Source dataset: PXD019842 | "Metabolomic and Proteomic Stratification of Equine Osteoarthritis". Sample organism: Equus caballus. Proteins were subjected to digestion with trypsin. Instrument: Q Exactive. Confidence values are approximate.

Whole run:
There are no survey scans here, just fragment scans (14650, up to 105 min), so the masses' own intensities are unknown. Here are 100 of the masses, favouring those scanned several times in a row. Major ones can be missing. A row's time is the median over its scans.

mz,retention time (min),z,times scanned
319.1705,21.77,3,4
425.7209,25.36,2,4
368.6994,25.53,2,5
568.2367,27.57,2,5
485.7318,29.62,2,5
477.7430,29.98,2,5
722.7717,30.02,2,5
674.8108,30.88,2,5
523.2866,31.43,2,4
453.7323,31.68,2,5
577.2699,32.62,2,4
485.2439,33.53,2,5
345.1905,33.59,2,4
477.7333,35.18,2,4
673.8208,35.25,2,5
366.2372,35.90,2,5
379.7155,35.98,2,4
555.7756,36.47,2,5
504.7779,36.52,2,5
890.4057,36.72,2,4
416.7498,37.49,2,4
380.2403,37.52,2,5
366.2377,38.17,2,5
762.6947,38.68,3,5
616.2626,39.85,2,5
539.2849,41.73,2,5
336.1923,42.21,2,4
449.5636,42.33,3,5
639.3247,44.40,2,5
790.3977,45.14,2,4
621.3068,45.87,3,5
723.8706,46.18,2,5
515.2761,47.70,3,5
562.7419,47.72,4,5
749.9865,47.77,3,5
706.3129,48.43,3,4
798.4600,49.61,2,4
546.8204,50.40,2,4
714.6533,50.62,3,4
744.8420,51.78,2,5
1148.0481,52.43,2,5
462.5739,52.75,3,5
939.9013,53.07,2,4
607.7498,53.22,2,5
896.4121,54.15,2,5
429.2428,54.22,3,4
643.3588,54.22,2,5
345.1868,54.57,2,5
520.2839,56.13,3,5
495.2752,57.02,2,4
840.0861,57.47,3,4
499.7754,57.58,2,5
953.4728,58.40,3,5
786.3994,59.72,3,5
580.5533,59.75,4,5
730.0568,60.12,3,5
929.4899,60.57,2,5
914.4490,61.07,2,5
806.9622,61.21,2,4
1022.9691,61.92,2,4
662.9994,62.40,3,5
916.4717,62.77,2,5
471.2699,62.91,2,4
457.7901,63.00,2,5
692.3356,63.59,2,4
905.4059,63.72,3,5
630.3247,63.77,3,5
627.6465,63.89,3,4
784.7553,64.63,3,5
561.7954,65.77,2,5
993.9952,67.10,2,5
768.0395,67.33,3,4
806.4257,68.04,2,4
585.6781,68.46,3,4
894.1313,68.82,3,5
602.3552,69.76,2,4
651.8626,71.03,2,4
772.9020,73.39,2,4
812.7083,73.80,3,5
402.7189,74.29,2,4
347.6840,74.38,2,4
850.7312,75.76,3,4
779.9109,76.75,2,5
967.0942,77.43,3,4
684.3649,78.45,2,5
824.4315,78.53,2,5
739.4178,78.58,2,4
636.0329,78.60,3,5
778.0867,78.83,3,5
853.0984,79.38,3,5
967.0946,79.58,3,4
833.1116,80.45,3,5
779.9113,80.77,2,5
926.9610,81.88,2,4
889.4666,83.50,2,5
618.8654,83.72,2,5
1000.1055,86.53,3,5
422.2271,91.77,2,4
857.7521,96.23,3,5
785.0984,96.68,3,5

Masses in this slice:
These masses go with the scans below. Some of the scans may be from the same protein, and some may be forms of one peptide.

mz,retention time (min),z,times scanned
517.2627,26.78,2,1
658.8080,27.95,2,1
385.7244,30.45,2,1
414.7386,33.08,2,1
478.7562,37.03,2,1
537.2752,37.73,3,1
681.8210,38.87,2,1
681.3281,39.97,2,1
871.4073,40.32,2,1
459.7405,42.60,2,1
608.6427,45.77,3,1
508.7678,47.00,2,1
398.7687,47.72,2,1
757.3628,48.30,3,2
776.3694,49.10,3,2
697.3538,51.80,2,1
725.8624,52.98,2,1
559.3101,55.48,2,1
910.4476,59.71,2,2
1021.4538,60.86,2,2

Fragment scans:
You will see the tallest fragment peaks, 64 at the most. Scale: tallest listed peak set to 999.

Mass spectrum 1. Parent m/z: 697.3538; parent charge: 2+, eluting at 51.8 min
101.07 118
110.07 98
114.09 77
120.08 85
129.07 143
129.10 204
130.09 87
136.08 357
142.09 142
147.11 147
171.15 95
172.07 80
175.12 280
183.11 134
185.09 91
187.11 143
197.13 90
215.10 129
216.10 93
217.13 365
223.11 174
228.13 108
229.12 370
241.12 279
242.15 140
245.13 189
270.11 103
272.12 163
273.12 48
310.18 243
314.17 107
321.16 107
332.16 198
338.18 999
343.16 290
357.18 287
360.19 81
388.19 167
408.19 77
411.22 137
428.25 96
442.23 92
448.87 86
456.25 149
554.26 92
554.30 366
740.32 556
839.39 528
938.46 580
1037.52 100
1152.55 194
Peaks accounted for: 175.12 y(1), 338.18 y(2), 554.26 y(4), 740.32 y(6), 839.39 y(7), 938.46 y(8), 1037.52 y(9), 1152.55 y(10), 129.07 b(2), 242.15 b(3), 357.18 b(4), 456.25 b(5), 321.16 y(2)-NH3, 101.07 a(2), 428.25 a(5), 187.11 internal DV-CO, 215.10 internal DV, 229.12 internal ID, 314.17 internal DVV, 136.08 immonium Y
First choice: GAIDVVVGETDYR
Reliability: almost certain, 99%
Source protein: TNF receptor associated factor 2 (C8G, F6Y0C1)

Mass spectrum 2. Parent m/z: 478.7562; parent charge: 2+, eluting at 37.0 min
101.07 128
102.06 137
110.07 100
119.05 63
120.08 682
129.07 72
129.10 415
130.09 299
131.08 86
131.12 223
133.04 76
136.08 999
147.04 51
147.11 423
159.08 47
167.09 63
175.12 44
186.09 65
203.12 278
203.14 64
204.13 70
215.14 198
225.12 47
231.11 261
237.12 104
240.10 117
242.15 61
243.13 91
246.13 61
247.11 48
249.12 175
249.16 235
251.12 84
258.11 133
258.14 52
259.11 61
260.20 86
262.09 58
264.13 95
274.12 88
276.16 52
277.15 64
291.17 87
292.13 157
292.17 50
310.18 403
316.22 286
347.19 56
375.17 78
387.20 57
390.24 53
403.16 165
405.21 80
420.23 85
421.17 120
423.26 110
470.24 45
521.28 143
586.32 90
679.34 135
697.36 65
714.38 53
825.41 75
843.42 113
Peaks accounted for: 147.11 y(1), 310.18 y(2), 423.26 y(3), 586.32 y(4), 714.38 y(5), 843.42 y(6), 243.13 b(2), 129.10 y(1)-H2O, 130.09 y(1)-NH3, 292.17 y(2)-H2O, 697.36 y(5)-NH3, 225.12 b(2)-H2O, 215.14 a(2), 405.21 internal QYI, 421.17 internal Q[Deamidated]QY, 101.07 immonium Q, 136.08 immonium Y
First choice: IQ[Deamidated]QYIYK
Reliability: highly likely, 85%
Source protein: SMB domain-containing protein (F6VTD3)

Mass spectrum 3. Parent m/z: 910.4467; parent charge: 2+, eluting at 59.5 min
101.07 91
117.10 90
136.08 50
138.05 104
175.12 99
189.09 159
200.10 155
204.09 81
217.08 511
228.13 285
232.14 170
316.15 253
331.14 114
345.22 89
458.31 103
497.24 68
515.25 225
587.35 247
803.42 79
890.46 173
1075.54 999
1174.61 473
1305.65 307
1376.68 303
Peaks accounted for: 175.12 y(1), 232.14 y(2), 345.22 y(3), 458.31 y(4), 587.35 y(5), 803.42 y(7), 890.46 y(8), 1075.54 y(10), 1174.61 y(11), 1305.65 y(12), 1376.68 y(13), 217.08 b(2), 316.15 b(3), 515.25 b(5), 497.24 b(5)-H2O, 189.09 a(2), 200.10 internal QA, 228.13 internal VQ, 331.14 internal QAM, 101.07 immonium Q
First choice: SEVQAMVGQSTDELLGR
Reliability: almost certain, 99%
Source protein: Apolipoprotein E (APOE, F6VBP9)

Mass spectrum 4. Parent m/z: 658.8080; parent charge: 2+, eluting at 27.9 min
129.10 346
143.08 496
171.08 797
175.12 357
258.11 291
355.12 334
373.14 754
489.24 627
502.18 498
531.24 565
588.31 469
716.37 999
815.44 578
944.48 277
Peaks accounted for: 175.12 y(1), 489.24 y(4), 588.31 y(5), 716.37 y(6), 815.44 y(7), 944.48 y(8), 171.08 b(2), 258.11 b(3), 373.14 b(4), 502.18 b(5), 355.12 b(4)-H2O, 143.08 a(2)
First choice: [Delta:H(2)C(2)]-SGSDEVQVGQER
Reliability: highly likely, 90%
Source protein: Complement C3 (C3, A0A9L0RG95)

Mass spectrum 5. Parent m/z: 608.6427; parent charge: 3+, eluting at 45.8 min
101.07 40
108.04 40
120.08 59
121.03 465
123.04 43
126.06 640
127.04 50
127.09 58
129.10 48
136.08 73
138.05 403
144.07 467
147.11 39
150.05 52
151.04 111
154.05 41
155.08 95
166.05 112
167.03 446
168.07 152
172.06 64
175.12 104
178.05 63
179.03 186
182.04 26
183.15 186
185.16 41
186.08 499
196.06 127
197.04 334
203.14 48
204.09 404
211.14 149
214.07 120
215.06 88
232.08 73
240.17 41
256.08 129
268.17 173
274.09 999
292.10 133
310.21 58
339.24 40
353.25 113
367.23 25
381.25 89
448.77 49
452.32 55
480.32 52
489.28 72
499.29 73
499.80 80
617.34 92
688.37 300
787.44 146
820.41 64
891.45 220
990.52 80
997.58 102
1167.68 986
Peaks accounted for: 175.12 y(1), 489.28 y(5), 617.34 y(6), 688.37 y(7), 787.44 y(8), 997.58 y(10), 499.29 y(10)^2, 268.17 b(3), 381.25 b(4), 480.32 b(5), 240.17 a(3), 353.25 a(4), 452.32 a(5), 138.05 HexNAc fragment oxonium, 144.07 HexNAc fragment oxonium, 168.07 HexNAc-2H2O oxonium, 186.08 HexNAc-H2O oxonium, 204.09 HexNAc oxonium, 274.09 NeuAc-H2O oxonium, 292.10 NeuAc oxonium, 1167.68 Y0, 127.09 internal GP-CO, 155.08 internal GP, 183.15 internal PL-CO, 211.14 internal PL, 310.21 internal PLV, 367.23 internal GPLV, 101.07 immonium Q, 499.80 y(10)^2+i
First choice: LGPLVAQAAT[Glycan:O-HexNAc1Hex1NeuAc1]AR
Reliability: highly likely, 90%
Source protein: Apolipoprotein E (APOE, F6VBP9)

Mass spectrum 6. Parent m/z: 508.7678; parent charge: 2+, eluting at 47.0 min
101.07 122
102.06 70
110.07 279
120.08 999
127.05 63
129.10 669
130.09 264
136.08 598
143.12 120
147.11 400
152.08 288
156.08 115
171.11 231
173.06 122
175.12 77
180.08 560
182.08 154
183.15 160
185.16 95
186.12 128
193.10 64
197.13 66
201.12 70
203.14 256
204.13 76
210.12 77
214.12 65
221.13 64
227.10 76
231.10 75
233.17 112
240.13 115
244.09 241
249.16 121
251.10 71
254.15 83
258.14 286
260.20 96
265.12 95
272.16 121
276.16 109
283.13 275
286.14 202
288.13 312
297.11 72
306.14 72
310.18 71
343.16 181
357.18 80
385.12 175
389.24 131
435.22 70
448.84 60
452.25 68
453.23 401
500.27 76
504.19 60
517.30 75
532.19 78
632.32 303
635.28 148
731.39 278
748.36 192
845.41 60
Peaks accounted for: 147.11 y(1), 276.16 y(2), 389.24 y(3), 517.30 y(4), 632.32 y(5), 731.39 y(6), 173.06 b(2), 286.14 b(3), 129.10 y(1)-H2O, 130.09 y(1)-NH3, 500.27 y(4)-NH3, 258.14 a(3), 101.07 immonium Q, 102.06 immonium E
First choice: DGLVDQLEK
Reliability: almost certain, 99%
Source protein: Serpin family D member 1 (SERPIND1, F7BM31)

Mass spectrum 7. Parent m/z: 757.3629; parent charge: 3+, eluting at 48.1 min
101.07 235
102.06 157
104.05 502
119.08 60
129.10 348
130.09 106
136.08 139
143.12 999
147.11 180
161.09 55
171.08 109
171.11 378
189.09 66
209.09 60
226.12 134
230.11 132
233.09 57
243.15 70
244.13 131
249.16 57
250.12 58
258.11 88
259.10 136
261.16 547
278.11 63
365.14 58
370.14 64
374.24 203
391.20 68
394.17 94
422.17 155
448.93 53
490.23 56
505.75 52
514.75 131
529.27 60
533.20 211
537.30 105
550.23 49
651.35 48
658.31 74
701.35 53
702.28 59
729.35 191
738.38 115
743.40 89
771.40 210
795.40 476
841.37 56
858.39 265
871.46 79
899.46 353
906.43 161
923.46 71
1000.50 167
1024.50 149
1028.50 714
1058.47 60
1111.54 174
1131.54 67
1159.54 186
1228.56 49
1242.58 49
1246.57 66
Peaks accounted for: 147.11 y(1), 261.16 y(2), 374.24 y(3), 537.30 y(4), 651.35 y(5), 738.38 y(6), 795.40 y(7), 923.46 y(8), 1024.50 y(9), 1111.54 y(10), 1242.58 y(11), 171.11 b(2), 529.27 b(5), 658.31 b(6), 771.40 b(7), 899.46 b(8), 1028.50 b(9), 514.75 b(9)^2, 1159.54 b(10), 1246.57 b(11), 129.10 y(1)-H2O, 130.09 y(1)-NH3, 243.15 y(2)-H2O, 244.13 y(2)-NH3, 906.43 y(8)-NH3, 505.75 b(9)-H2O^2, 1228.56 b(11)-H2O, 858.39 b(16)-H2O^2, 143.12 a(2), 743.40 a(7), 871.46 a(8), 1000.50 a(9), 1131.54 a(10), 161.09 internal ST-CO, 171.08 internal ST-H2O, 189.09 internal ST, 230.11 internal TQ, 250.12 internal NY-CO, 258.11 internal QE, 259.10 internal GSN, 278.11 internal NY, 365.14 internal SNY, 391.20 internal NYI, 422.17 internal GSNY, 101.07 immonium Q, 102.06 immonium E, 104.05 immonium M, 136.08 immonium Y
First choice: AVSDRELQEMSTQGSNYINK
Reliability: almost certain, 99%
Source protein: Clusterin (CLU, Q29482)

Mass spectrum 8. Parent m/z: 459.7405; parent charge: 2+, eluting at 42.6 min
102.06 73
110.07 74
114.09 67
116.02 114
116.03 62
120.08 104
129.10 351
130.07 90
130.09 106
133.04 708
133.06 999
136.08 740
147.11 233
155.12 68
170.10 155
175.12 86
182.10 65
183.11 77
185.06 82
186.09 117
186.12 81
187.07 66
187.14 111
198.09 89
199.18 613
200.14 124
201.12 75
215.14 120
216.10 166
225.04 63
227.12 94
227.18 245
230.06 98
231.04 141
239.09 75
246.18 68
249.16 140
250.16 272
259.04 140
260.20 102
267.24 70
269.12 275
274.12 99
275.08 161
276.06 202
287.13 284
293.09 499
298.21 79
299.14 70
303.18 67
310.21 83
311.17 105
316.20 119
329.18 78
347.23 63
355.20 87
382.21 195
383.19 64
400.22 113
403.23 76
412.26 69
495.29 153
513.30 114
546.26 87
Peaks accounted for: 133.06 y(1), 293.09 y(2), 227.18 b(2), 298.21 b(3), 412.26 b(4), 513.30 b(5), 116.03 y(1)-NH3, 275.08 y(2)-H2O, 276.06 y(2)-NH3, 495.29 b(5)-H2O, 199.18 a(2), 269.12 internal ANT-H2O, 287.13 internal ANT, 311.17 internal NTL-H2O, 329.18 internal NTL, 400.22 internal IANT, 133.04 immonium C(cam)
First choice: LIANTLC[Carbamidomethyl]N
Reliability: almost certain, 99%
Source protein: Factor VII-activating protease (HABP2, A0A5F5PJC3)

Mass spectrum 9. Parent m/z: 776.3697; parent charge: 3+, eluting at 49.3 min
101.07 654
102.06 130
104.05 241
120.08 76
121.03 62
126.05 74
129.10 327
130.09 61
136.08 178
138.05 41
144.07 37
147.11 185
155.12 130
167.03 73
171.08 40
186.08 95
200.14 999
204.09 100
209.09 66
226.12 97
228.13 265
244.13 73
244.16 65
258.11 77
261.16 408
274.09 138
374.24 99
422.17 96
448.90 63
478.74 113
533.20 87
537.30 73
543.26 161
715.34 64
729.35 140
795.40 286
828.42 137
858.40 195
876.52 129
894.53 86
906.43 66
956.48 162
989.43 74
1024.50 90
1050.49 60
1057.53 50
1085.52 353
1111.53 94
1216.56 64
Compared with scan 7, the neutral mass is about 57.02 Da heavier. The peaks in common include scan 7's y(1), y(2), y(3), y(4), y(7), y(9) and y(10). Shifted by that mass: scan 7's b(2) to 228.13, b(6) to 715.34, b(7) to 828.42, b(8) to 956.48, b(9) to 1085.52.
Peaks accounted for: 147.11 y(1), 261.16 y(2), 374.24 y(3), 537.30 y(4), 795.40 y(7), 1024.50 y(9), 1111.53 y(10), 1050.49 y(18)^2, 228.13 b(2), 715.34 b(6), 828.42 b(7), 956.48 b(8), 478.74 b(8)^2, 1085.52 b(9), 543.26 b(9)^2, 1216.56 b(10), 129.10 y(1)-H2O, 130.09 y(1)-NH3, 244.13 y(2)-NH3, 906.43 y(8)-NH3, 101.07 a(1), 200.14 a(2), 1057.53 a(9), 258.11 internal QE, 422.17 internal GSNY, 102.06 immonium E, 104.05 immonium M, 136.08 immonium Y
First choice: [Carbamidomethyl]-AVSDRELQEMSTQGSNYINK
Reliability: more likely than not, 65%
Source protein: Clusterin (CLU, Q29482), if the peptide is right

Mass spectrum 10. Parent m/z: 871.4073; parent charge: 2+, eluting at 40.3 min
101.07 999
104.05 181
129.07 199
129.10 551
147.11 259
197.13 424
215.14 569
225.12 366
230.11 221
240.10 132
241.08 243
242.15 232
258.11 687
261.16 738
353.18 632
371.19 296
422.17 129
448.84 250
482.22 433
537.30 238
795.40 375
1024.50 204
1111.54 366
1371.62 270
Compared with scan 7, this peptide measures about 528.27 Da lighter. The peaks in common include scan 7's y(1), y(2), y(4), y(7), y(9) and y(10). Moved by the same mass: that scan's b(8) to 371.19 (b(3) here).
Peaks accounted for: 147.11 y(1), 261.16 y(2), 537.30 y(4), 795.40 y(7), 1024.50 y(9), 1111.54 y(10), 1371.62 y(12), 371.19 b(3), 129.10 y(1)-H2O, 225.12 b(2)-H2O, 353.18 b(3)-H2O, 482.22 b(4)-H2O, 215.14 a(2), 230.11 internal TQ, 240.10 internal QE-H2O, 242.15 internal LQ, 258.11 internal QE, 422.17 internal GSNY, 101.07 immonium Q, 104.05 immonium M
First choice: ELQEMSTQGSNYINK
Reliability: highly likely, 90%
Runners-up: EQLEMSTQGSNYINK (less likely, 5%)
The order of two neighbouring residues is in doubt.
Source protein: Clusterin (CLU, Q29482)

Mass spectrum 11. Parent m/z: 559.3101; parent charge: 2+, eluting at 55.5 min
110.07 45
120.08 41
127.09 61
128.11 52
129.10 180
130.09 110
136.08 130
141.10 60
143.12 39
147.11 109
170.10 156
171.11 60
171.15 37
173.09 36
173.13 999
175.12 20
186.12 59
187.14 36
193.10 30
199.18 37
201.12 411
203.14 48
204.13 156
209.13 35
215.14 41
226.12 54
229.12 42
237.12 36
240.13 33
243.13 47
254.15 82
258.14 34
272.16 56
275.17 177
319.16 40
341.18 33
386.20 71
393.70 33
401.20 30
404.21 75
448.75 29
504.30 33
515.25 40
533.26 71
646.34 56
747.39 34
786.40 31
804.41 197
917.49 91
Peaks accounted for: none
First choice: no confident match

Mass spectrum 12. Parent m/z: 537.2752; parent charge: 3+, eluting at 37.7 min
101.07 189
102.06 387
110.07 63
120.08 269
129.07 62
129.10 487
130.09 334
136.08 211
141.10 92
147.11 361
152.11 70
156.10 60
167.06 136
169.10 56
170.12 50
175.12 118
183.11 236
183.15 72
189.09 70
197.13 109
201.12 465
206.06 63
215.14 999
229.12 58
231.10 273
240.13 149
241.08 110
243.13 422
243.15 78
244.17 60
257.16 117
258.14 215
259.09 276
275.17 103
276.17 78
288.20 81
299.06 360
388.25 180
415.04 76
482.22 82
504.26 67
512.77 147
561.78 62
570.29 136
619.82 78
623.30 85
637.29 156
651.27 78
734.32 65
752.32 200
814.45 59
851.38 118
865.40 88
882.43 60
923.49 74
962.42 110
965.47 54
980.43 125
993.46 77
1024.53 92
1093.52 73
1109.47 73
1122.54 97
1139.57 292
Peaks accounted for: 175.12 y(1), 288.20 y(2), 923.49 y(8), 1024.53 y(9), 512.77 y(9)^2, 1139.57 y(10), 570.29 y(10)^2, 504.26 y(9)-NH3^2, 1122.54 y(10)-NH3, 561.78 y(10)-NH3^2, 101.07 a(1), 136.08 immonium Y
First choice: QWRDTYQSASVLR
Reliability: about even, 50%
Runners-up: QILSSYSWQEIQK (less likely, 20%)
The fragments do not clearly separate these candidates.
Source protein: SEC14 like lipid binding 5 (SEC14L5, F6RY17), if the peptide is right

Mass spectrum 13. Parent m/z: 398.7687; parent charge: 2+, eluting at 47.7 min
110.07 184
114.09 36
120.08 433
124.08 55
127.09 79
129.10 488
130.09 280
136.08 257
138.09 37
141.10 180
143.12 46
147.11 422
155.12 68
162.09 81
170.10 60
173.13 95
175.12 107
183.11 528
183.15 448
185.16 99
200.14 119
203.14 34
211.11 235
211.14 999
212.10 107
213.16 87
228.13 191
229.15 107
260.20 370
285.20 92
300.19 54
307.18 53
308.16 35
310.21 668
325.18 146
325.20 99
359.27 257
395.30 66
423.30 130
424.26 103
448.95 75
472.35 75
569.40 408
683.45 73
Peaks accounted for: 147.11 y(1), 260.20 y(2), 359.27 y(3), 472.35 y(4), 569.40 y(5), 285.20 y(5)^2, 683.45 y(6), 228.13 b(2), 325.18 b(3), 129.10 y(1)-H2O, 130.09 y(1)-NH3, 211.11 b(2)-NH3, 307.18 b(3)-H2O, 308.16 b(3)-NH3, 200.14 a(2), 310.21 internal PLV, 423.30 internal PLVL, 424.26 internal NPLV
First choice: INPLVLK
Reliability: almost certain, 99%
Source protein: Apolipoprotein B (APOB, A0A3Q2HRX3)

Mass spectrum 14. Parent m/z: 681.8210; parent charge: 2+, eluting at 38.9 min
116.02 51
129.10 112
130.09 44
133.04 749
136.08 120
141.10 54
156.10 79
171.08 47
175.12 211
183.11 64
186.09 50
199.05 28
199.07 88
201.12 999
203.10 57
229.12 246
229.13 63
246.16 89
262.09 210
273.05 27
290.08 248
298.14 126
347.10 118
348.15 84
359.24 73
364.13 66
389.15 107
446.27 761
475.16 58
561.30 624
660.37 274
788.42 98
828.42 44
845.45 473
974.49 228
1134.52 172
Peaks accounted for: 175.12 y(1), 246.16 y(2), 359.24 y(3), 446.27 y(4), 561.30 y(5), 660.37 y(6), 788.42 y(7), 845.45 y(8), 974.49 y(9), 1134.52 y(10), 229.12 b(2), 389.15 b(3), 229.13 y(2)-NH3, 828.42 y(8)-NH3, 201.12 a(2), 186.09 internal GQ, 262.09 internal C[Carbamidomethyl]E-CO, 290.08 internal C[Carbamidomethyl]E, 347.10 internal C[Carbamidomethyl]EG, 475.16 internal C[Carbamidomethyl]EGQ, 133.04 immonium C(cam)
First choice: DIC[Carbamidomethyl]EGQVN[Deamidated]SLAR
Reliability: almost certain, 99%
Source protein: Complement C3 (C3, A0A9L0RG95)

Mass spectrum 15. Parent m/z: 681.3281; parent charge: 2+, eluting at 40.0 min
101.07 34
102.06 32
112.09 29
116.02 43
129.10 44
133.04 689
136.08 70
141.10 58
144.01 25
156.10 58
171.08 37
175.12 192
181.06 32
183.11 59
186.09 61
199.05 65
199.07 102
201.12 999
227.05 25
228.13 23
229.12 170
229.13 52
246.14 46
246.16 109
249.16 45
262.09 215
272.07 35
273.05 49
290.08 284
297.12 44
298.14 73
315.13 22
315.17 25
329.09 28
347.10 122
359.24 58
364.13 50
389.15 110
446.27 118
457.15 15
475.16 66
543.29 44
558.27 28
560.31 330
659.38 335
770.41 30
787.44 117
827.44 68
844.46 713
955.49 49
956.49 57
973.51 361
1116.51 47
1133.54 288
Relative to scan 14, this peptide measures about 0.99 Da lighter. Shared peaks include that scan's b(2), b(3), y(1), y(2), y(3) and y(4). Shifted by that mass: scan 14's y(5) to 560.31, y(6) to 659.38, y(7) to 787.44, y(8) to 844.46, y(9) to 973.51.
Peaks accounted for: 175.12 y(1), 246.16 y(2), 359.24 y(3), 446.27 y(4), 560.31 y(5), 659.38 y(6), 787.44 y(7), 844.46 y(8), 973.51 y(9), 1133.54 y(10), 229.12 b(2), 389.15 b(3), 229.13 y(2)-NH3, 543.29 y(5)-NH3, 770.41 y(7)-NH3, 827.44 y(8)-NH3, 955.49 y(9)-H2O, 956.49 y(9)-NH3, 558.27 y(10)-H2O^2, 201.12 a(2), 186.09 internal GQ, 228.13 internal QV, 262.09 internal C[Carbamidomethyl]E-CO, 272.07 internal C[Carbamidomethyl]E-H2O, 290.08 internal C[Carbamidomethyl]E, 297.12 internal EGQ-H2O, 315.13 internal EGQ, 315.17 internal NSL, 329.09 internal C[Carbamidomethyl]EG-H2O, 347.10 internal C[Carbamidomethyl]EG, 475.16 internal C[Carbamidomethyl]EGQ, 101.07 immonium Q, 102.06 immonium E, 112.09 immonium R-NH3, 133.04 immonium C(cam)
First choice: DIC[Carbamidomethyl]EGQVNSLAR
Reliability: almost certain, 99%
Source protein: Complement C3 (C3, A0A9L0RG95)

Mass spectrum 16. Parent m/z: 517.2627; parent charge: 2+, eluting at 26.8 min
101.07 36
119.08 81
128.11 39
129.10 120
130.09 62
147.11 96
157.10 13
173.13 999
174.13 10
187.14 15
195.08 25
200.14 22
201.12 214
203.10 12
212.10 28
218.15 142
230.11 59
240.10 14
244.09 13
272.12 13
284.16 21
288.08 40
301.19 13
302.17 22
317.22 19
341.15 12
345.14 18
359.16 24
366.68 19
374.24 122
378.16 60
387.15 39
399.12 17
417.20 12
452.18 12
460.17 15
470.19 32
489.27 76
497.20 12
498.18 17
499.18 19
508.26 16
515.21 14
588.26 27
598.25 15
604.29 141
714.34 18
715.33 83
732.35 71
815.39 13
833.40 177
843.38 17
Peaks accounted for: 147.11 y(1), 218.15 y(2), 317.22 y(3), 374.24 y(4), 489.27 y(5), 604.29 y(6), 732.35 y(7), 366.68 y(7)^2, 833.40 y(8), 417.20 y(8)^2, 201.12 b(2), 302.17 b(3), 129.10 y(1)-H2O, 130.09 y(1)-NH3, 200.14 y(2)-H2O, 714.34 y(7)-H2O, 715.33 y(7)-NH3, 815.39 y(8)-H2O, 284.16 b(3)-H2O, 173.13 a(2), 508.26 precursor-H2O^2, 157.10 internal GV, 212.10 internal TQ-H2O, 230.11 internal TQ, 244.09 internal QD, 272.12 internal DGV, 288.08 internal DDG, 345.14 internal TQD, 387.15 internal DDGV, 460.17 internal TQDD, 101.07 immonium Q
First choice: SLTQDDGVAK
Reliability: almost certain, 99%
Source protein: Complement C3 (C3, A0A9L0RG95)

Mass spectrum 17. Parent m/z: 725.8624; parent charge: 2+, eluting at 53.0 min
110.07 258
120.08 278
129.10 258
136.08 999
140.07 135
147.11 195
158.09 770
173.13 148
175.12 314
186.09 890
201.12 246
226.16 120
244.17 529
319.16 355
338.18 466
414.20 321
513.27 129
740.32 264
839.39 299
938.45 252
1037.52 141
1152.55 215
Against scan 1, the neutral mass is about 57.02 Da heavier. Shared peaks include that scan's y(1), y(2), y(6), y(7), y(8), y(9) and y(10). Moved by the same mass: scan 1's b(2) to 186.09, b(4) to 414.20, b(5) to 513.27.
Peaks accounted for: 175.12 y(1), 338.18 y(2), 740.32 y(6), 839.39 y(7), 938.45 y(8), 1037.52 y(9), 1152.55 y(10), 186.09 b(2), 414.20 b(4), 513.27 b(5), 158.09 a(2), 136.08 immonium Y
First choice: [Carbamidomethyl]-GAIDVVVGETDYR
Reliability: more likely than not, 70%
Source protein: TNF receptor associated factor 2 (C8G, F6Y0C1), if the peptide is right

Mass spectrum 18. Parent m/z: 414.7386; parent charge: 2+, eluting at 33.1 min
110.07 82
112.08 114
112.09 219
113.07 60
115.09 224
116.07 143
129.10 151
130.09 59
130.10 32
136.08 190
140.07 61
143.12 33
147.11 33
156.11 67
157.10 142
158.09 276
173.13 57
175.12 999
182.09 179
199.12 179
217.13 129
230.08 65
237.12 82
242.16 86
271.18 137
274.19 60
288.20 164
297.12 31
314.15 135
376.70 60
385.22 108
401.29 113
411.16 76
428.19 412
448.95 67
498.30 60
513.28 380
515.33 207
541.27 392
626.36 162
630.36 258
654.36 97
Peaks accounted for: 175.12 y(1), 288.20 y(2), 401.29 y(3), 515.33 y(4), 314.15 b(3), 428.19 b(4), 541.27 b(5), 654.36 b(6), 158.09 y(1)-NH3, 271.18 y(2)-NH3, 498.30 y(4)-NH3, 297.12 b(3)-NH3, 411.16 b(4)-NH3, 513.28 a(5), 626.36 a(6), 112.09 immonium R-NH3
First choice: QNANLLR
Reliability: more likely than not, 80%
Source protein: Phospholipase A1 member A (ADPRH, A0A5F5PL39), if the peptide is right

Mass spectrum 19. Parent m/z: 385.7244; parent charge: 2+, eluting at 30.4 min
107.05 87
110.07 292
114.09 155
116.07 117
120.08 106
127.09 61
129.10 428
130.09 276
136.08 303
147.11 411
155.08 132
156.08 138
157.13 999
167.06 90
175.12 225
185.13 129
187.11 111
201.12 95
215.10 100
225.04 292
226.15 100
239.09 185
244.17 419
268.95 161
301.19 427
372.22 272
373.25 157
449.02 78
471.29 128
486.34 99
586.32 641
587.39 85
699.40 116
Peaks accounted for: 147.11 y(1), 244.17 y(2), 301.19 y(3), 372.22 y(4), 471.29 y(5), 586.32 y(6), 699.40 y(7), 185.13 b(2), 129.10 y(1)-H2O, 130.09 y(1)-NH3, 226.15 y(2)-H2O, 157.13 a(2), 127.09 internal GP-CO, 155.08 internal GP, 187.11 internal DV-CO, 215.10 internal DV
First choice: ALDVAGPK
Reliability: almost certain, 99%
Source protein: Factor VII-activating protease (HABP2, A0A5F5PJC3)

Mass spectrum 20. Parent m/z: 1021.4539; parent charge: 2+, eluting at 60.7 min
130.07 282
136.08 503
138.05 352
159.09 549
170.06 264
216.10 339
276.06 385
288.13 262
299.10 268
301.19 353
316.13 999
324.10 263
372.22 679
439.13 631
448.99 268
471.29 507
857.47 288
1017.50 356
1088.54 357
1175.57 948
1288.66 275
Against scan 19, the neutral mass is about 1271.46 Da heavier. Recurring here: that scan's y(3), y(4) and y(5).
Peaks accounted for: 301.19 y(3), 372.22 y(4), 471.29 y(5), 857.47 y(9), 1017.50 y(10), 1088.54 y(11), 1175.57 y(12), 1288.66 y(13), 316.13 b(2), 288.13 a(2), 276.06 internal C[Carbamidomethyl]D, 324.10 internal YC[Carbamidomethyl], 439.13 internal YC[Carbamidomethyl]D, 136.08 immonium Y, 159.09 immonium W
First choice: WEYC[Carbamidomethyl]DISAC[Carbamidomethyl]SALDVAGPK
Reliability: almost certain, 99%
Source protein: Factor VII-activating protease (HABP2, A0A5F5PJC3)

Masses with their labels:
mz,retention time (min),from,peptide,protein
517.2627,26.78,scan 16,SLTQDDGVAK,Complement C3 (A0A9L0RG95)
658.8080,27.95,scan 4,[Delta:H(2)C(2)]-SGSDEVQVGQER,Complement C3 (A0A9L0RG95)
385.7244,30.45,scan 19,ALDVAGPK,HABP2
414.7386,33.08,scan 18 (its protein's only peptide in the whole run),QNANLLR (uncertain),"ADPRH, if the peptide is right (rests on one peptide)"
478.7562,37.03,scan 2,IQ[Deamidated]QYIYK,SMB domain-containing protein (F6VTD3)
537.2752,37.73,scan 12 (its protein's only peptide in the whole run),QWRDTYQSASVLR (uncertain),"SEC14L5, if the peptide is right (rests on one peptide)"
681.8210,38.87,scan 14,DIC[Carbamidomethyl]EGQVN[Deamidated]SLAR,Complement C3 (A0A9L0RG95)
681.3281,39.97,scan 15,DIC[Carbamidomethyl]EGQVNSLAR,Complement C3 (A0A9L0RG95)
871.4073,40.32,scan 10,ELQEMSTQGSNYINK,CLU
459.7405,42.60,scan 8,LIANTLC[Carbamidomethyl]N,HABP2
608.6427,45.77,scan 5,LGPLVAQAAT[Glycan:O-HexNAc1Hex1NeuAc1]AR,APOE
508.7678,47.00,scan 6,DGLVDQLEK,SERPIND1
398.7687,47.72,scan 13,INPLVLK,APOB
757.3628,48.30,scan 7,AVSDRELQEMSTQGSNYINK,CLU
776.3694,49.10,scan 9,[Carbamidomethyl]-AVSDRELQEMSTQGSNYINK (uncertain),"CLU, if the peptide is right"
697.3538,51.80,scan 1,GAIDVVVGETDYR,C8G
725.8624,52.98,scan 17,[Carbamidomethyl]-GAIDVVVGETDYR (uncertain),"C8G, if the peptide is right"
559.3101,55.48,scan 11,unlabelled,-
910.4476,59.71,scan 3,SEVQAMVGQSTDELLGR,APOE
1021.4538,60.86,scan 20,WEYC[Carbamidomethyl]DISAC[Carbamidomethyl]SALDVAGPK,HABP2

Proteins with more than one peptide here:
- Scans 3 and 5: 2 peptides of Apolipoprotein E (APOE, F6VBP9). These scans cover residues 135-151 and 196-207 of its 303 residues.
- Scans 4, 14, 15 and 16: 3 peptides of Complement C3 (C3, A0A9L0RG95). These scans cover residues 471-480, 1229-1240 and 1644-1655 of its 1736 residues.
- Scans 7 and 10: 2 peptides of Clusterin (CLU, Q29482). These scans cover residues 24-43 of its 449 residues. Scan 9 may belong here too.
- Scans 8, 19 and 20: 3 peptides of Factor VII-activating protease (HABP2, A0A5F5PJC3). These scans cover residues 227-244 and 430-437 of its 519 residues.